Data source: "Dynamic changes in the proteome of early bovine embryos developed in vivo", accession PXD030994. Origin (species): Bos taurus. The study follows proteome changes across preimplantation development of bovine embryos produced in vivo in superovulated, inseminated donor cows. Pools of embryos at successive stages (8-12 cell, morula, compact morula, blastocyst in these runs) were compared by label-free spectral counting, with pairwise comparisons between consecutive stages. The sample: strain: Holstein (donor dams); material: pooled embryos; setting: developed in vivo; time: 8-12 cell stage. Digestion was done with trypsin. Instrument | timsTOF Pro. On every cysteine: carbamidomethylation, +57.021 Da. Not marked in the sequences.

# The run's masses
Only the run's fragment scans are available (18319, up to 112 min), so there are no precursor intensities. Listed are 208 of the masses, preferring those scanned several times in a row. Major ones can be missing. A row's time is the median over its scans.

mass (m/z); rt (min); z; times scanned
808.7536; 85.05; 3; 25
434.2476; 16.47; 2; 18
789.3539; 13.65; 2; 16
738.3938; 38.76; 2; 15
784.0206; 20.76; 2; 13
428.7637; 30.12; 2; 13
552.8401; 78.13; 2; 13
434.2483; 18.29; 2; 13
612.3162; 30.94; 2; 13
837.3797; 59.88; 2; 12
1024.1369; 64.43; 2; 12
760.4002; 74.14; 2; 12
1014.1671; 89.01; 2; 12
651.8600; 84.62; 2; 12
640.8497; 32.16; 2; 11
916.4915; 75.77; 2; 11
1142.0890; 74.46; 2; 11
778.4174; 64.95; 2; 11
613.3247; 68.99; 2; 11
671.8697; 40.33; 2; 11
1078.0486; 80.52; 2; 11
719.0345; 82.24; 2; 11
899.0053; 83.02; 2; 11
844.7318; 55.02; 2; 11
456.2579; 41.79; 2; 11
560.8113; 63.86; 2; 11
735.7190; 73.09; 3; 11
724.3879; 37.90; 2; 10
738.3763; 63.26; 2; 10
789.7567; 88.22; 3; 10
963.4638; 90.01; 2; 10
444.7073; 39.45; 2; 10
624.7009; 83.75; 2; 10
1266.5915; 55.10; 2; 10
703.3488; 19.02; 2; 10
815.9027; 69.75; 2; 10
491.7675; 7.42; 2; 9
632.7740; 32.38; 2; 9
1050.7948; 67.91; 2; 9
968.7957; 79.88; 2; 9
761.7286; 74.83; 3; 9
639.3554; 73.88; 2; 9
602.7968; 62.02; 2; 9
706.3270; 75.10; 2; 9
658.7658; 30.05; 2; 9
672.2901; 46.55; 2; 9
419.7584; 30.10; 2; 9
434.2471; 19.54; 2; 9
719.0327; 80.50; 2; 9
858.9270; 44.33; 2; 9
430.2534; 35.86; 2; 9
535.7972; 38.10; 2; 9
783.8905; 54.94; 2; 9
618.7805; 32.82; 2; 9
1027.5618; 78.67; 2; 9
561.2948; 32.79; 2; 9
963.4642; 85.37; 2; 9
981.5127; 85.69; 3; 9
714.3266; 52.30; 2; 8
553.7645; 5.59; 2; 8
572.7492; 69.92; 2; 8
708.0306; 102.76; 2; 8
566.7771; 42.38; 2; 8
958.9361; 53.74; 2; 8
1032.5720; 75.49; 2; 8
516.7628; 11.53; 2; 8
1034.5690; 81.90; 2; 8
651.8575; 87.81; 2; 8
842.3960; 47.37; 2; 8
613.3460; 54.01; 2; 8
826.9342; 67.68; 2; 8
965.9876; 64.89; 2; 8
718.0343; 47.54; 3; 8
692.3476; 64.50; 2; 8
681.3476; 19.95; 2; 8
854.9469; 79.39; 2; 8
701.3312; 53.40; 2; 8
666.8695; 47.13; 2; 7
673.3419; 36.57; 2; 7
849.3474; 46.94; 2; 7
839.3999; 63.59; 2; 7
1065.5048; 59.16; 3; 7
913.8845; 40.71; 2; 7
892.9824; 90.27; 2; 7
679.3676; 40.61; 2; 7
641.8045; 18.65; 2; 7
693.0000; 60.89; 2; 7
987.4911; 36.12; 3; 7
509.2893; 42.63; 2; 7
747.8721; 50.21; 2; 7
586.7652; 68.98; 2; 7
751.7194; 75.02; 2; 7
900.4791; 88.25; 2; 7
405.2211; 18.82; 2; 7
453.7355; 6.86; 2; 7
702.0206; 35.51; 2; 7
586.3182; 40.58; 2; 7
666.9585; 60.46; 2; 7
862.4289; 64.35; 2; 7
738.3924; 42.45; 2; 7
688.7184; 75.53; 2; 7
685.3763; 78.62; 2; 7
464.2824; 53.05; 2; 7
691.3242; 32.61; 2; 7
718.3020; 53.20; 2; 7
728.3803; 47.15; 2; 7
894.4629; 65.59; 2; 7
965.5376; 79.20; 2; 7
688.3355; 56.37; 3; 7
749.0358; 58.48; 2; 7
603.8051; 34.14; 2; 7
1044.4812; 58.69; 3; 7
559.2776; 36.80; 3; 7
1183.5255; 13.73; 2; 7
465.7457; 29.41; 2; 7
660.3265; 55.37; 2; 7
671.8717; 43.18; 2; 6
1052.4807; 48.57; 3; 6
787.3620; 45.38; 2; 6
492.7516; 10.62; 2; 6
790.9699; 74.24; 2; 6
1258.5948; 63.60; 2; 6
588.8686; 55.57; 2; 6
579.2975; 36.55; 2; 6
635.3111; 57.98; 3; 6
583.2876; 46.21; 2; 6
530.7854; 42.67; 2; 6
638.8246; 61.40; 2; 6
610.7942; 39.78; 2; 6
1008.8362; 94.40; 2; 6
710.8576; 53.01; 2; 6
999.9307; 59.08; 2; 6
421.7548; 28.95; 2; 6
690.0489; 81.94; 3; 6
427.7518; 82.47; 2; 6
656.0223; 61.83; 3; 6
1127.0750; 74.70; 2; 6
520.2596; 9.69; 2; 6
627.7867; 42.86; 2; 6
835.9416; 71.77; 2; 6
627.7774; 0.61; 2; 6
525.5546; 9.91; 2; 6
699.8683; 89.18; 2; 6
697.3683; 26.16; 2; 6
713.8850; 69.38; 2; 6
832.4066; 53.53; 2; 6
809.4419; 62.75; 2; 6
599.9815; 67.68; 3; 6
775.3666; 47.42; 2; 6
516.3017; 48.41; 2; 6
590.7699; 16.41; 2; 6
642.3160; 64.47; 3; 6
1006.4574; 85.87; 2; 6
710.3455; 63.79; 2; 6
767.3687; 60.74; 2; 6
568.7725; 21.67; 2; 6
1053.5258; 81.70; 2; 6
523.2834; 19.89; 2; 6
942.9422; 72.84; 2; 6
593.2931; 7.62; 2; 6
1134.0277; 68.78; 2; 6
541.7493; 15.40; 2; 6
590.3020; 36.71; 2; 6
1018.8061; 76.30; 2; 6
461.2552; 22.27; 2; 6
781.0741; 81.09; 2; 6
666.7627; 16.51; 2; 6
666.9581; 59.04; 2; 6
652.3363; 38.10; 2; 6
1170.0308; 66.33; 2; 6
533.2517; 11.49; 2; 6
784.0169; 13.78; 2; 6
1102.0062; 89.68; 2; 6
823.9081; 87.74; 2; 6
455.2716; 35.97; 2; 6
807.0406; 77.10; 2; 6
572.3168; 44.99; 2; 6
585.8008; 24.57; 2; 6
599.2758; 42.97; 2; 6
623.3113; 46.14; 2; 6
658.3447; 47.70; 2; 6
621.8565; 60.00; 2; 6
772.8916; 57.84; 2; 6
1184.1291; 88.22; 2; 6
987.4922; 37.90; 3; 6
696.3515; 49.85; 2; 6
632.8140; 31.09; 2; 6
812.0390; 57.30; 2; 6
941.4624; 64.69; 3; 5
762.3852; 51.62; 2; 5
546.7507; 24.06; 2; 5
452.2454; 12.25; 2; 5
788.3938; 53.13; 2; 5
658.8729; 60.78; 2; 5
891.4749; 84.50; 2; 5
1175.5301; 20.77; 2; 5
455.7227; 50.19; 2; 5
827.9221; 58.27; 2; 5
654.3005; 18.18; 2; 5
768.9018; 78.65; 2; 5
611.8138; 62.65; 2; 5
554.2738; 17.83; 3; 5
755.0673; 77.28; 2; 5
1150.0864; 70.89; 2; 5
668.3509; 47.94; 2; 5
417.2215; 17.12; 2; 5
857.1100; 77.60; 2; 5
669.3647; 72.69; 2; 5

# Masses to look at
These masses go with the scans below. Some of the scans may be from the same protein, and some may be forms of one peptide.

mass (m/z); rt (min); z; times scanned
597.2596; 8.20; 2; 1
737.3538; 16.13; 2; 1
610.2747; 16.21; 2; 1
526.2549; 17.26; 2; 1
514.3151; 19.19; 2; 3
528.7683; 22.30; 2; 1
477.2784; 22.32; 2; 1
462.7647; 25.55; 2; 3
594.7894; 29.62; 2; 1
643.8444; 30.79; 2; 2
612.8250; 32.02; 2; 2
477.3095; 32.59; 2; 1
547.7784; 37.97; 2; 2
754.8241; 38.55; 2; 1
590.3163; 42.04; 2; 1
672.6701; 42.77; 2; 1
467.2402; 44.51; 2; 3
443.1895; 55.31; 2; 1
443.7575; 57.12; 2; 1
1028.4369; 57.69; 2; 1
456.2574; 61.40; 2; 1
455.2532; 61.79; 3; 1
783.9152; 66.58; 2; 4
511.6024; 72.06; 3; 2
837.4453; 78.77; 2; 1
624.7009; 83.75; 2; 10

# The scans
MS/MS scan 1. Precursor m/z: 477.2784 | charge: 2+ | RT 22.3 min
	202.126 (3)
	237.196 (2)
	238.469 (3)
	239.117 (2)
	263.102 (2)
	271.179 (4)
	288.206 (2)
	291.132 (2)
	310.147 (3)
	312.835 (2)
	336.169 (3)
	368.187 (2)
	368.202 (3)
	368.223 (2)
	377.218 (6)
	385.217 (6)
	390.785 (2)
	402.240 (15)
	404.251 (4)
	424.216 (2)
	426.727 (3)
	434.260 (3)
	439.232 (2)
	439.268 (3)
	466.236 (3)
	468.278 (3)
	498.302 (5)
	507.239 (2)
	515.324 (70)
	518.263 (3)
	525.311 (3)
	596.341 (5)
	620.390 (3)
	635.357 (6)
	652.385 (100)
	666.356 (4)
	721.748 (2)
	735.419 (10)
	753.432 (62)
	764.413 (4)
Top candidate: SLTHLNLR (prob. 0.99)
Peak labels:
y2-NH3+ 271.179
y2+ 288.206
y6-H2O++ 368.223
y6++ 377.218
y3-NH3+ 385.217
y3+ 402.240
b4+ 439.232
THLN internal 466.236
parent-H2O++ 468.278
y4-NH3+ 498.302
y4+ 515.324
y5-NH3+ 635.357
y5+ 652.385
b6+ 666.356
y6-H2O+ 735.419
y6+ 753.432

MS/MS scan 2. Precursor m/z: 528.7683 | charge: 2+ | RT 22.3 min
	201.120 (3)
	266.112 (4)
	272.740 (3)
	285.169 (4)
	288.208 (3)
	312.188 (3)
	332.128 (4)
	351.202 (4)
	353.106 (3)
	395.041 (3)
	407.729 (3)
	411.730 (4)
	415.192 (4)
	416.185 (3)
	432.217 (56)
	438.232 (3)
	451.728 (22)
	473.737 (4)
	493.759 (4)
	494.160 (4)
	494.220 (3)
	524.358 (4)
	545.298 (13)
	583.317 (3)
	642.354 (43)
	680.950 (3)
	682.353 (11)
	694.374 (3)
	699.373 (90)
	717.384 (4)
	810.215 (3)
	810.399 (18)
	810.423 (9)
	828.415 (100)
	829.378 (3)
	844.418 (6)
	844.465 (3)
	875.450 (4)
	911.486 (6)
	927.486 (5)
Top candidate: EVEGPLGAER (prob. 0.99)
Peak labels:
a2+ 201.120
y4-NH3+ 415.192
y4+ 432.217
b5-H2O+ 494.220
y5+ 545.298
y6+ 642.354
y7-NH3+ 682.353
y7+ 699.373
y8-H2O+ 810.399
y8+ 828.415
y9+ 927.486

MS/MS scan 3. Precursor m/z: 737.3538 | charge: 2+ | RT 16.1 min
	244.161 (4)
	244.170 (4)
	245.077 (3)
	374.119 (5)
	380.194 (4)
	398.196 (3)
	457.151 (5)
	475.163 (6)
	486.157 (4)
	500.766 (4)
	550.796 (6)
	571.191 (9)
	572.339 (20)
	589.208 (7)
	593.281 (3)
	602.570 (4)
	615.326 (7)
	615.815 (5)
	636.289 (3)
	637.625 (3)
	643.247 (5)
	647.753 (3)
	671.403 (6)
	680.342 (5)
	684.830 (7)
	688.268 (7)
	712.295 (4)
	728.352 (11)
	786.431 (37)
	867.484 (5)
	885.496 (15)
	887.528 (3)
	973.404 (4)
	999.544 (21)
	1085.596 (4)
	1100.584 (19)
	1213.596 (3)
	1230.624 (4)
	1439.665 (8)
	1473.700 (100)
Top candidate: DEETNVDVAEKPK (prob. 0.99)
Peak labels:
y2+ 244.170
b2+ 245.077
b3+ 374.119
b4-H2O+ 457.151
b4+ 475.163
y10++ 550.796
b5-H2O+ 571.191
y5+ 572.339
b5+ 589.208
y11++ 615.326
y6+ 671.403
b6+ 688.268
parent-H2O++ 728.352
y7+ 786.431
y8-H2O+ 867.484
y8+ 885.496
b9+ 973.404
y9+ 999.544
y10+ 1100.584
parent+ 1473.700

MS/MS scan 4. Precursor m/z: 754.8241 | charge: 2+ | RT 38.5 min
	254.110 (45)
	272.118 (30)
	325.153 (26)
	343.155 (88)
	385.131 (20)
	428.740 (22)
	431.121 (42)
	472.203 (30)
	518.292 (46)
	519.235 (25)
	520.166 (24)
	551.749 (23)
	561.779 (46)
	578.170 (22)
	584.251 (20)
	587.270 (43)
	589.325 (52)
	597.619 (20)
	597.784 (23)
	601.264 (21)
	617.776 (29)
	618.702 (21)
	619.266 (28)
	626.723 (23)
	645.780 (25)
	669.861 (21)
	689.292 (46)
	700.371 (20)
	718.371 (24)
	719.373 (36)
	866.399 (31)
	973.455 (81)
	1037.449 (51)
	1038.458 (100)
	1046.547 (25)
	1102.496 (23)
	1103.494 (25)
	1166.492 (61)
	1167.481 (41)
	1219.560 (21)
Top candidate: (ac)-ASAAEGDM(ox)EAELTR (prob. 0.90)
Peak labels:
b3-H2O+ 254.110
b3+ 272.118
b4-H2O+ 325.153
b4+ 343.155
b5+ 472.203
y4+ 518.292
y9++ 519.235
y11-CH4SO++ 587.270
y5+ 589.325
y11++ 619.266
y12-H2O++ 645.780
y13-H2O++ 689.292
y6-H2O+ 700.371
y6+ 718.371
y9-CH4SO+ 973.455
y9+ 1037.449
y10-CH4SO+ 1102.496
y10-CH4SO+ 13C 1103.494
y10+ 1166.492

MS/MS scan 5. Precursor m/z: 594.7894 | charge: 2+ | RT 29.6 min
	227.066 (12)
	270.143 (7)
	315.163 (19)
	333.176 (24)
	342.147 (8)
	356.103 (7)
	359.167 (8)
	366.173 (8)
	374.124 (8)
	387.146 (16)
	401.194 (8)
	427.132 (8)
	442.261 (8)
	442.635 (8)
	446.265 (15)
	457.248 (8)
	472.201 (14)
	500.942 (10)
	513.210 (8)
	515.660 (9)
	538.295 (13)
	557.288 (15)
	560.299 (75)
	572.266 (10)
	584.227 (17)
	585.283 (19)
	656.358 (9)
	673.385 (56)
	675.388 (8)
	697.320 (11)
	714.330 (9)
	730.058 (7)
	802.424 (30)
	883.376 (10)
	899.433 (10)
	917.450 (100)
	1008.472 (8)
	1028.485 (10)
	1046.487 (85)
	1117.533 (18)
Top candidate: AAEDELNIEGK (prob. 0.99)
Peak labels:
y3-H2O+ 315.163
y3+ 333.176
b4+ 387.146
y4+ 446.265
DELN internal 472.201
y5+ 560.299
y6-NH3+ 656.358
y6+ 673.385
y7+ 802.424
y8-H2O+ 899.433
y8+ 917.450
y9-H2O+ 1028.485
y9+ 1046.487
y10+ 1117.533

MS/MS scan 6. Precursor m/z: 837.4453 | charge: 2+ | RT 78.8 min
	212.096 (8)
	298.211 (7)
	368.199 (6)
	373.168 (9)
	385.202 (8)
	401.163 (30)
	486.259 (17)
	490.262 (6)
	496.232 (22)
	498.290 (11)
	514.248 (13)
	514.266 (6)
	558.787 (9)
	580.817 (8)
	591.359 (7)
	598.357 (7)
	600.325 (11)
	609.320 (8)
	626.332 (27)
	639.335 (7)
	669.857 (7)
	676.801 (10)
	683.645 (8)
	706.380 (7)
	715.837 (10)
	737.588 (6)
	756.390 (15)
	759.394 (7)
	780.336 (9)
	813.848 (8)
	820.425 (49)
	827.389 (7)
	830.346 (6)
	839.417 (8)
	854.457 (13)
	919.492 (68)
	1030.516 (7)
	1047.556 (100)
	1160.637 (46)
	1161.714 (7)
Top candidate: EAEALLQVNGDFLVR (prob. 0.90)
Peak labels:
ALL internal 298.211
a4+ 373.168
AEAL internal 385.202
b4+ 401.163
b5-H2O+ 496.232
b5+ 514.248
y10++ 580.817
b6-H2O+ 609.320
y6+ 706.380
y7+ 820.425
b8+ 854.457
y8+ 919.492
y9-NH3+ 1030.516
y9+ 1047.556
y10+ 1160.637

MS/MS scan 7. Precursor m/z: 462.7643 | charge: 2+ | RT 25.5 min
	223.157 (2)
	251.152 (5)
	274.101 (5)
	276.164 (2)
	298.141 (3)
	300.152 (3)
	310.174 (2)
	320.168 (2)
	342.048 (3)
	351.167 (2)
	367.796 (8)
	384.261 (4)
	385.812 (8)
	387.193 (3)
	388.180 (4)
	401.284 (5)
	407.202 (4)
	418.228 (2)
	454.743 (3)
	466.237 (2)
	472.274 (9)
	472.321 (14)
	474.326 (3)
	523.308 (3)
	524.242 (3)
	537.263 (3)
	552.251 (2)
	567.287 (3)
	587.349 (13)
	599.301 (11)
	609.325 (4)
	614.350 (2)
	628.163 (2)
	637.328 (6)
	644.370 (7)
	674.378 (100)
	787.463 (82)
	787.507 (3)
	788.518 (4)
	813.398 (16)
Top candidate: HLSDALLR (prob. 0.99)
Peak labels:
a2+ 223.157
SDA internal 274.101
DAL internal 300.152
b3-H2O+ 320.168
y3-NH3+ 384.261
y3+ 401.284
y4+ 472.321
b5+ 524.242
y5+ 587.349
b6+ 637.328
y6+ 674.378
y7+ 787.463

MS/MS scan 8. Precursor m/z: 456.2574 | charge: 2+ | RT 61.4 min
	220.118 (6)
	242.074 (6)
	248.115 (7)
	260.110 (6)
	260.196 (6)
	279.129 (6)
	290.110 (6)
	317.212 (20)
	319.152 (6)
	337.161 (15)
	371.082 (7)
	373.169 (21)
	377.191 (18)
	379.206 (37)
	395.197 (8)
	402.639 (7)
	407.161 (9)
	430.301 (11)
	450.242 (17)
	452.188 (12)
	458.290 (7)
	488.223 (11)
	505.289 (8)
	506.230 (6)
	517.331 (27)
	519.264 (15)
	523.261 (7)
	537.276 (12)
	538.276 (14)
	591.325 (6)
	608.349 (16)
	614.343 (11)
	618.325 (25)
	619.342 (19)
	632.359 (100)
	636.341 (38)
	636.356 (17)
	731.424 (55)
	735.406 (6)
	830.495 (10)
Top candidate: unknown

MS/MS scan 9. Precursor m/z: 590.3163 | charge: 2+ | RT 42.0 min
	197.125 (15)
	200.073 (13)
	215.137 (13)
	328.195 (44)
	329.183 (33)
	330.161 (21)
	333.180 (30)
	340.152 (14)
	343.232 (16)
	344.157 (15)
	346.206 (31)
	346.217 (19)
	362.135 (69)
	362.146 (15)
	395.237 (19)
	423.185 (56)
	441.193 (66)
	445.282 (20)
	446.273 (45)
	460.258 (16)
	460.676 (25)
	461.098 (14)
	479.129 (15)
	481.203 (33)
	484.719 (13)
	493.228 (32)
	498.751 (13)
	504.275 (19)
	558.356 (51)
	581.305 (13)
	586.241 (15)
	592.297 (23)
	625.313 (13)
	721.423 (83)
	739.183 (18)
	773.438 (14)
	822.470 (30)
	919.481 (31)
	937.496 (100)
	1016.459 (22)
Top candidate: EIDTYIVQAK (prob. 0.99)
Peak labels:
a2+ 215.137
y3-H2O+ 328.195
y3-NH3+ 329.183
a3+ 330.161
b3-H2O+ 340.152
y3+ 346.206
b4-H2O+ 441.193
y4+ 445.282
IDTY internal 493.228
y5+ 558.356
parent-H2O++ 581.305
y6+ 721.423
y7+ 822.470
y8-H2O+ 919.481
y8+ 937.496

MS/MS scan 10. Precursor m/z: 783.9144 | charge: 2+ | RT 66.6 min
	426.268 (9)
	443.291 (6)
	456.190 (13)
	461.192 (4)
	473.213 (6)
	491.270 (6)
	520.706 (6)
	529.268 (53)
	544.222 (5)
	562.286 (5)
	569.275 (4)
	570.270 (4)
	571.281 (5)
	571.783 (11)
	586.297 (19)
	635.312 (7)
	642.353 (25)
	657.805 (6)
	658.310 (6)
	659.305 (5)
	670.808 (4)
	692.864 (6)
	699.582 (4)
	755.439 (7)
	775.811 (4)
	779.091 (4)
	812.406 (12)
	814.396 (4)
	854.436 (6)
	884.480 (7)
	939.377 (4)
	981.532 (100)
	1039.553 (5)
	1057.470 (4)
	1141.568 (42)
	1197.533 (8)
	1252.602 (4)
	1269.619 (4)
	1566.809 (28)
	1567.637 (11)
Top candidate: LALQCPELLPEGAR (prob. 0.99)
Peak labels:
b4+ 426.268
ALQC internal 473.213
y9++ 491.270
y5+ 529.268
y10-H2O++ 562.286
b5-NH3+ 569.275
y10++ 571.281
b5+ 586.297
y11++ 635.312
y6+ 642.353
y7+ 755.439
y8+ 884.480
y9+ 981.532
y10+ 1141.568
y11-NH3+ 1252.602
y11+ 1269.619

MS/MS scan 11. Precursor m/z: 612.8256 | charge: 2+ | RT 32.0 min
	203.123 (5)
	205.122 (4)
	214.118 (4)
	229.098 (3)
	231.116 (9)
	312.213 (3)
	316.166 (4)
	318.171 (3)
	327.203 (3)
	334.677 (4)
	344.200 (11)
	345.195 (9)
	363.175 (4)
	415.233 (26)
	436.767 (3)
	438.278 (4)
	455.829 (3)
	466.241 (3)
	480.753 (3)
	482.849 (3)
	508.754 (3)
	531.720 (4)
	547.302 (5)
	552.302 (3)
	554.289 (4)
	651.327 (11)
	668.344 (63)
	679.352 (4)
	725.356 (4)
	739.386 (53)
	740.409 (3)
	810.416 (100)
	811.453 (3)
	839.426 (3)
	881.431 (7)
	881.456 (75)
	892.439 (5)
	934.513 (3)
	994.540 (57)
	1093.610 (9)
Top candidate: MVLAAAGGLEHR (prob. 0.99)
Peak labels:
a2+ 203.123
AAA internal 214.118
b2+ 231.116
LAAA internal 327.203
y6++ 334.677
b3+ 344.200
b4+ 415.233
y11++ 547.302
y6-NH3+ 651.327
y6+ 668.344
y7+ 739.386
y8+ 810.416
y9+ 881.456
y10+ 994.540
y11+ 1093.610

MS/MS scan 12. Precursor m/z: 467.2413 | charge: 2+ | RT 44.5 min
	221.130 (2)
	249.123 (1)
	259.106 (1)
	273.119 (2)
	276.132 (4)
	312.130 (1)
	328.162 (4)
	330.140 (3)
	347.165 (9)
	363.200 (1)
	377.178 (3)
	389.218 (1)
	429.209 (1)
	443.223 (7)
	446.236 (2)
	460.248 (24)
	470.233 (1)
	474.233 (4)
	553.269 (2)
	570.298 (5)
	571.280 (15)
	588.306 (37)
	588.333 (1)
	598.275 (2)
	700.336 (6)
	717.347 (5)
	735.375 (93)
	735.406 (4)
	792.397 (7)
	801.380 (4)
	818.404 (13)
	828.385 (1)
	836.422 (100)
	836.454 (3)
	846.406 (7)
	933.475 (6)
Top candidate: AKYPDSPR (prob. 0.75); alternatively other (prob. 0.25)
Peak labels:
b3+ 363.200
b4-NH3+ 443.223
b4+ 460.248
y4+ 474.233
y5-H2O+ 553.269
y5+ 571.280
parent+ 933.475

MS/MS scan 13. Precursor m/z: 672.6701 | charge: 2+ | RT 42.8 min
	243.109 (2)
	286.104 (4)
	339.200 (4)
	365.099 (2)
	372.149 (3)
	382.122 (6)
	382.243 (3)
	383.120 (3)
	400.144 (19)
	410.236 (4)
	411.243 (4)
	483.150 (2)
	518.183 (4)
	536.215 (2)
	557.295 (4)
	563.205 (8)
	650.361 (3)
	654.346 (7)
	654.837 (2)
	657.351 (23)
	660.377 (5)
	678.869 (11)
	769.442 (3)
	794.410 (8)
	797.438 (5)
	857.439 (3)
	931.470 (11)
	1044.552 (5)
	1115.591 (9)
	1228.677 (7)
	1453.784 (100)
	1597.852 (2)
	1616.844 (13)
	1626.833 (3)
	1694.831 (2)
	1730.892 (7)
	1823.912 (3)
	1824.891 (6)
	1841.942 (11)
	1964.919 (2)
Top candidate: not identified

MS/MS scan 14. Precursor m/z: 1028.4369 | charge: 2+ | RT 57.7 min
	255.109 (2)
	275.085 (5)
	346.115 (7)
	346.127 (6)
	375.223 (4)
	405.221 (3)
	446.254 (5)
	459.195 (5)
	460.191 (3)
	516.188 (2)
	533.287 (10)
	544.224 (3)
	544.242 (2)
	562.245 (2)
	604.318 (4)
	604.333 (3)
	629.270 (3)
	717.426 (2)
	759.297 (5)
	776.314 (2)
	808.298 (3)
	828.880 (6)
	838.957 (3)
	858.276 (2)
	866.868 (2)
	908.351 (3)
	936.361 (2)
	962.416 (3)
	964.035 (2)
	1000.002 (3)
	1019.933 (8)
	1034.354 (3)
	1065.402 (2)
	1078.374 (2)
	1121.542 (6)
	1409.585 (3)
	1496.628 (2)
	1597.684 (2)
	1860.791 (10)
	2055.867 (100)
Top candidate: NCALTSECCQDIASALDK (prob. 0.99)
Peak labels:
b2+ 275.085
b3+ 346.115
y3+ 375.223
y4+ 446.254
b4+ 459.195
y5+ 533.287
y6+ 604.333
b6-H2O+ 629.270
y7+ 717.426
b7-NH3+ 759.297
b7+ 776.314
a8+ 908.351
b8+ 936.361
y17-H2O++ 962.416
parent-NH3++ 1019.933
b9-H2O+ 1078.374
y12+ 1409.585
y13+ 1496.628
y14+ 1597.684
parent+ 2055.867

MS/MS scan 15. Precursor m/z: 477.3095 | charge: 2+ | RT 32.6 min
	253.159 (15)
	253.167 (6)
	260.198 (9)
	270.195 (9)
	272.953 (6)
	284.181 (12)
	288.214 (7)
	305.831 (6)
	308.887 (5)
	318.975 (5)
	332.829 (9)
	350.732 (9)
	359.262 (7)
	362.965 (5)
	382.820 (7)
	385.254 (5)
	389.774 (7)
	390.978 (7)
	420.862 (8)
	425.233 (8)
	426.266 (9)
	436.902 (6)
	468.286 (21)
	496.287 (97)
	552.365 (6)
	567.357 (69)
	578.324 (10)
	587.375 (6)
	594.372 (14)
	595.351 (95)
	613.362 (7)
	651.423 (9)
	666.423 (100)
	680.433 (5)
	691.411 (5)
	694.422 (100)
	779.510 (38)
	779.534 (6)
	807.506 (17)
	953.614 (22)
Top candidate: LRPEVVLK (prob. 0.99)
Peak labels:
b2-NH3+ 253.167
y2+ 260.198
b2+ 270.195
y3+ 359.262
b4+ 496.287
a5+ 567.357
b5-NH3+ 578.324
y5+ 587.375
b5+ 595.351
y6-H2O+ 666.423
b6+ 694.422
a7+ 779.510
b7+ 807.506
parent+ 953.614

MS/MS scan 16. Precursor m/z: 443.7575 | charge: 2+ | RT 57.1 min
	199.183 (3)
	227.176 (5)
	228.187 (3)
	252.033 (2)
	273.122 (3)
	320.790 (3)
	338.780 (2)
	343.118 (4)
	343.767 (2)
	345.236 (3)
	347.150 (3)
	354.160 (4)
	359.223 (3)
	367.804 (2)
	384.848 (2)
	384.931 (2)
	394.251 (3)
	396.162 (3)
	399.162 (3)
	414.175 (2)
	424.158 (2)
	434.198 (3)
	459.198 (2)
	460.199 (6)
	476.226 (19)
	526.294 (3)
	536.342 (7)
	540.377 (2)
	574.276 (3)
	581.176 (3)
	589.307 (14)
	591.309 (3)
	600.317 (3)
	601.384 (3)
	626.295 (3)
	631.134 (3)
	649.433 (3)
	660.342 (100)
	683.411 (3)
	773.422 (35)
Top candidate: ILALWDR (prob. 0.99)
Peak labels:
a2+ 199.183
b2+ 227.176
y2-NH3+ 273.122
y3-NH3+ 459.198
y3+ 476.226
y4+ 589.307
y5+ 660.342
y6+ 773.422

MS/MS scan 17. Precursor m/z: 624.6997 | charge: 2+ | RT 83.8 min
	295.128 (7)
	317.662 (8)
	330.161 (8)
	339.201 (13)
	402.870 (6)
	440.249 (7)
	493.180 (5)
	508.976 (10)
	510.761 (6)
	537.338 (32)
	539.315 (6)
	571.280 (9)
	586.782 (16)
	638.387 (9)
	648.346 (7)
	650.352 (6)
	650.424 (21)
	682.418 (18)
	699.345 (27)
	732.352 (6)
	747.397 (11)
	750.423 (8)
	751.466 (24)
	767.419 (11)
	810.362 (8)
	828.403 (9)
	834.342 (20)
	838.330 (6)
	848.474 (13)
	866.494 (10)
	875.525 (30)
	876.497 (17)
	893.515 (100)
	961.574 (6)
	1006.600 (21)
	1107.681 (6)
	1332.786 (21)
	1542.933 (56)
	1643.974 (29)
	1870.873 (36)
Top candidate: no confident match

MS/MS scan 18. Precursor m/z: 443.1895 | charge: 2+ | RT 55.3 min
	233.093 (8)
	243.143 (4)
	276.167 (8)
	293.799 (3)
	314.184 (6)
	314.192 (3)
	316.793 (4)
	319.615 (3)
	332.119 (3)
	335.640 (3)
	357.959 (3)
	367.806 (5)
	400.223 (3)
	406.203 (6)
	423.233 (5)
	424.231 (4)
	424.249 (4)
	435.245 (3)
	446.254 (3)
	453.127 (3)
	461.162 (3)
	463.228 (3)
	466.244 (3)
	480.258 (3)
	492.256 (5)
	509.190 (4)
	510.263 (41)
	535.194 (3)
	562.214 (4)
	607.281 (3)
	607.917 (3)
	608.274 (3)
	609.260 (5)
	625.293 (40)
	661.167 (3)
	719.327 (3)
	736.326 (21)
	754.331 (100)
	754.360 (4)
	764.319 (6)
Top candidate: MEDFSTR (prob. 0.98)
Peak labels:
a2+ 233.093
y2+ 276.167
y4-H2O+ 492.256
y4+ 510.263
y5-H2O+ 607.281
y5-NH3+ 608.274
y5+ 625.293
y6-H2O+ 736.326
y6+ 754.331

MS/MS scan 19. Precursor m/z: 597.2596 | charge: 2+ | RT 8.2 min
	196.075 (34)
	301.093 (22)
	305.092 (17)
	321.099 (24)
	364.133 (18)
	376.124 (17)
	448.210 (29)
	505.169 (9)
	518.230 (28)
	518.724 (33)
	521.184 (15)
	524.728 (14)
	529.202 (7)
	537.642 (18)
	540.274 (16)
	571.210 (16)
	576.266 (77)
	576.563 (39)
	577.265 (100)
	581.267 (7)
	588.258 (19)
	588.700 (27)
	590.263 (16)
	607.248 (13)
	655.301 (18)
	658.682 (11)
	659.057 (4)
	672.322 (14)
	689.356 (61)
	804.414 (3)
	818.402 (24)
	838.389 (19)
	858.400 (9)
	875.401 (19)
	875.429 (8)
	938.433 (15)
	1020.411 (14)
Top candidate: ASCGELQADSR (prob. 0.99)
Peak labels:
b3-H2O+ 301.093
SCG internal 305.092
b4+ 376.124
y4+ 448.210
b5+ 505.169
y9++ 518.230
y5+ 576.266
parent-H2O++ 588.258
y6-NH3+ 672.322
y6+ 689.356
y7+ 818.402
y8-NH3+ 858.400
y8+ 875.429

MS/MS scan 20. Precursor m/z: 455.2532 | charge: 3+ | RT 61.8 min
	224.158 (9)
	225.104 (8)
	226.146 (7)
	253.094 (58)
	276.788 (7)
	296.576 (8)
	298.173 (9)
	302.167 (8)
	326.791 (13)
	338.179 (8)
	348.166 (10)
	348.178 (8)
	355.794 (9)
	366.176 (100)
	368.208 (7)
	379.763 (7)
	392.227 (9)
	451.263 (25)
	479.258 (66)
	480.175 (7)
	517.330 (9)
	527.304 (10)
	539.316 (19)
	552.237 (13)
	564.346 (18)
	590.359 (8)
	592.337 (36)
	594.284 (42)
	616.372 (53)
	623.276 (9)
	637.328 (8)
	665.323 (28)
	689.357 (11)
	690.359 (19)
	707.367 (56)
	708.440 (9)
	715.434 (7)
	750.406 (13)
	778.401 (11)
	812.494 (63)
Top candidate: no peptide assigned

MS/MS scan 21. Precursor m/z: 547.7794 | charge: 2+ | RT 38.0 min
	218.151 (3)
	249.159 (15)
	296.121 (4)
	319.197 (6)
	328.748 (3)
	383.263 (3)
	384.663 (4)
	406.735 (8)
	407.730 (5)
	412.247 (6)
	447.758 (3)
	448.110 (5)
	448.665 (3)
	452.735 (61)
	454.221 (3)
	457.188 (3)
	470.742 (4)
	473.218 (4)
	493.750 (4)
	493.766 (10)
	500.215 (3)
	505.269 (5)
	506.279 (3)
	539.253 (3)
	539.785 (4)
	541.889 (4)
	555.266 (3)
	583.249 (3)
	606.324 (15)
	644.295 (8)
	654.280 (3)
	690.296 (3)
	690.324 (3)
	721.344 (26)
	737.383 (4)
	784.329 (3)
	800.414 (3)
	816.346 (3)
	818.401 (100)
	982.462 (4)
Top candidate: LYPDTWTAK (prob. 0.99)
Peak labels:
y2+ 218.151
a2+ 249.159
y3+ 319.197
PDTW internal 500.215
y4+ 505.269
y5+ 606.324
y6+ 721.344
y7+ 818.401

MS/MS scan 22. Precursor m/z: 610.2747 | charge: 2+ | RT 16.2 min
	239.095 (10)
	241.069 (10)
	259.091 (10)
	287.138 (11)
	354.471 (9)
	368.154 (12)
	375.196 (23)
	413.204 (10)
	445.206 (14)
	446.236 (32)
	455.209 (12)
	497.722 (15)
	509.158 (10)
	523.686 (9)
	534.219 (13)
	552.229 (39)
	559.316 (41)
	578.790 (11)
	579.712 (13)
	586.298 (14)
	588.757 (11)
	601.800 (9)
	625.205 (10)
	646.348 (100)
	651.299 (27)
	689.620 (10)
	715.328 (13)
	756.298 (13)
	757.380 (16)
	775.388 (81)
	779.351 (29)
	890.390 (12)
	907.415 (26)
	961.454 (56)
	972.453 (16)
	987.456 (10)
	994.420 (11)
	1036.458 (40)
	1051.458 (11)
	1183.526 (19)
Top candidate: EEGEESLAAER (prob. 0.99)
Peak labels:
b2+ 259.091
y3+ 375.196
y4+ 446.236
y5+ 559.316
y6+ 646.348
b7-H2O+ 756.298
y7-H2O+ 757.380
y7+ 775.388
y9+ 961.454

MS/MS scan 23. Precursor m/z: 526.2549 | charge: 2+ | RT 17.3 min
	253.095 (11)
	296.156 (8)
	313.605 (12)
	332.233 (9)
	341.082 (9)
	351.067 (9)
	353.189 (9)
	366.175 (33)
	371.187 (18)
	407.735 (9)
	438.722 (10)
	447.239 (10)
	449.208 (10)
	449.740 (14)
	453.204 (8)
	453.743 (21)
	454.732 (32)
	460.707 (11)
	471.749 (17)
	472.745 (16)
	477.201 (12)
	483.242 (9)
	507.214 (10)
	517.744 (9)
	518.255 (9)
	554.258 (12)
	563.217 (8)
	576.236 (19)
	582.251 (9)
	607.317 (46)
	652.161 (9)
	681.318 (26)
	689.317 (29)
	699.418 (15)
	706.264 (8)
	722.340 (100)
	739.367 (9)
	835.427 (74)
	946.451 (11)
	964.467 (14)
Top candidate: unknown

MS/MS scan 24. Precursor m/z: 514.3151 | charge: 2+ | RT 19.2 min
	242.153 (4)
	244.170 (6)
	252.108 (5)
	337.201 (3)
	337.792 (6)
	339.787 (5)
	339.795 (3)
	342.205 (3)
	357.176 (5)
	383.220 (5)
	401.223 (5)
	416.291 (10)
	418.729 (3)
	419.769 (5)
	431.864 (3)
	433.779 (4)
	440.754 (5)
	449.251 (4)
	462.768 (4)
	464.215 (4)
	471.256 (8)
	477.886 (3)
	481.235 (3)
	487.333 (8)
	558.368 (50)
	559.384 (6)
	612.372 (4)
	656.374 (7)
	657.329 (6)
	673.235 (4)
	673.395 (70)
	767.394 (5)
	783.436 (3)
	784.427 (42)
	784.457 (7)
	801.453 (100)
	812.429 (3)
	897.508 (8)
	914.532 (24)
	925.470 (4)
Top candidate: LLQDAALKR (prob. 0.99)
Peak labels:
y4++ 244.170
y6++ 337.201
LQD internal 357.176
y3+ 416.291
y4+ 487.333
y5+ 558.368
y6-NH3+ 656.374
y6+ 673.395
y7-H2O+ 783.436
y7-NH3+ 784.427
y7+ 801.453
y8-NH3+ 897.508
y8+ 914.532

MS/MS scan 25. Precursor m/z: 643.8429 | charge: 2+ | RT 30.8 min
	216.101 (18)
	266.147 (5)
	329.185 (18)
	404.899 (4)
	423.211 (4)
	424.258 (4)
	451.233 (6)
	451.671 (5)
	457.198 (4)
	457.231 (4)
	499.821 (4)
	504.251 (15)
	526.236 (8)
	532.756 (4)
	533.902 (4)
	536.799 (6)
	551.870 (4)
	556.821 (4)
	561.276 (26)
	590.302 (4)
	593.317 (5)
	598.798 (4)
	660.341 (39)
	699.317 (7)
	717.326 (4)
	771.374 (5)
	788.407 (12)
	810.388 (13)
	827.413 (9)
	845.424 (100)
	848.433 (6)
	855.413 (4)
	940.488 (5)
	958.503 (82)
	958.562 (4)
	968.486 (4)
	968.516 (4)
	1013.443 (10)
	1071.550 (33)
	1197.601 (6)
Top candidate: TNILGQVGHGYK (prob. 0.99)
Peak labels:
b2+ 216.101
b3+ 329.185
y8++ 423.211
b4-H2O+ 424.258
y4+ 504.251
y5+ 561.276
y11++ 593.317
y6+ 660.341
y7-NH3+ 771.374
y7+ 788.407
y8+ 845.424
y9+ 958.503

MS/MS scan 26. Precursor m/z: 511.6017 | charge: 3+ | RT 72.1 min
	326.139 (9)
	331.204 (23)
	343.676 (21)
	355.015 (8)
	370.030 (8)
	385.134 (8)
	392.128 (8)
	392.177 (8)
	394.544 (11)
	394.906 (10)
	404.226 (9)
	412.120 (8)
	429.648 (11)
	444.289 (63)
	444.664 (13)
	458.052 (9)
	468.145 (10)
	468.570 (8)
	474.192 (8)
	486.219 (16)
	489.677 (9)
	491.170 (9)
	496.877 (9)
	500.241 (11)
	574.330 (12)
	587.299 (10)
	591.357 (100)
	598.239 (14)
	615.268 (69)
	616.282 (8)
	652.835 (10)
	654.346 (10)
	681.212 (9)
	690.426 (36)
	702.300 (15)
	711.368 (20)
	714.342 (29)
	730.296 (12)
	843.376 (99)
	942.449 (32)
Top candidate: LDDRDVEVFLGVR (prob. 0.99)
Peak labels:
y3+ 331.204
y4+ 444.289
b4+ 500.241
y5-NH3+ 574.330
y5+ 591.357
b5-NH3+ 598.239
b5+ 615.268
y11++ 652.835
y6+ 690.426
b6+ 714.342
b7+ 843.376
b8+ 942.449

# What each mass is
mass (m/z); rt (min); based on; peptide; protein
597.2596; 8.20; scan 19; ASCGELQADSR; G6PD
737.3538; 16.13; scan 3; DEETNVDVAEKPK; SLC16A1
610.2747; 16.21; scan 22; EEGEESLAAER; PALM3
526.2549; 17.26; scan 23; not assigned; -
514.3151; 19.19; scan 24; LLQDAALKR; NLRP8
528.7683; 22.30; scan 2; EVEGPLGAER; PALM3
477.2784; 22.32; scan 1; SLTHLNLR; NLRP13
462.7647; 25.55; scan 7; HLSDALLR; NLRP13
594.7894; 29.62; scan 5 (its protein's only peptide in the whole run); AAEDELNIEGK; SPG7 (rests on one peptide)
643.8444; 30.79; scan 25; TNILGQVGHGYK; ACADSB
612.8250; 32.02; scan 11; MVLAAAGGLEHR; UQCRC1
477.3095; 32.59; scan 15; LRPEVVLK; NLRP8
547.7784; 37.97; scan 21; LYPDTWTAK; NDUFAF4
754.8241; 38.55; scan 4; (ac)-ASAAEGDM(ox)EAELTR; LPCAT3
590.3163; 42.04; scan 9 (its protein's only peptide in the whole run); EIDTYIVQAK; REEP4 (rests on one peptide)
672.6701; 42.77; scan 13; not assigned; -
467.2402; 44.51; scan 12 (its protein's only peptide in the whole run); AKYPDSPR (uncertain); B4GAT1, if the peptide is right (rests on one peptide)
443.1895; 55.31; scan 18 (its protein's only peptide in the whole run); MEDFSTR; TMEM243 (rests on one peptide)
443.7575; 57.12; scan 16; ILALWDR; NLRP13
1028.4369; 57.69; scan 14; NCALTSECCQDIASALDK; NLRP8
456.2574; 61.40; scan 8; not assigned; -
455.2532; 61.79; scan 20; not assigned; -
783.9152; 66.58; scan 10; LALQCPELLPEGAR; NLRP13
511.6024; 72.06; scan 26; LDDRDVEVFLGVR; NLRP8
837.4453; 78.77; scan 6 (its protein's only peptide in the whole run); EAEALLQVNGDFLVR; SHC1 (rests on one peptide)
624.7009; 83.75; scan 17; not assigned; -

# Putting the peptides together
- Scans 1, 7, 10 and 16: 4 peptides of NLR family pyrin domain containing 13 (NLRP13, G3MYV6). These scans cover residues 34-47, 136-142, 891-898 and 901-908 of its 1089 residues.
- Scans 2 and 22: 2 peptides of Paralemmin 3 (PALM3, A0A3Q1LZW1). These scans cover residues 474-483 and 513-523 of its 762 residues.
- Scans 14, 15, 24 and 26: 4 peptides of NLR family pyrin domain containing 8 (NLRP8, E1BL33). These scans cover residues 481-493, 908-925, 1003-1011 and 1013-1020 of its 1061 residues.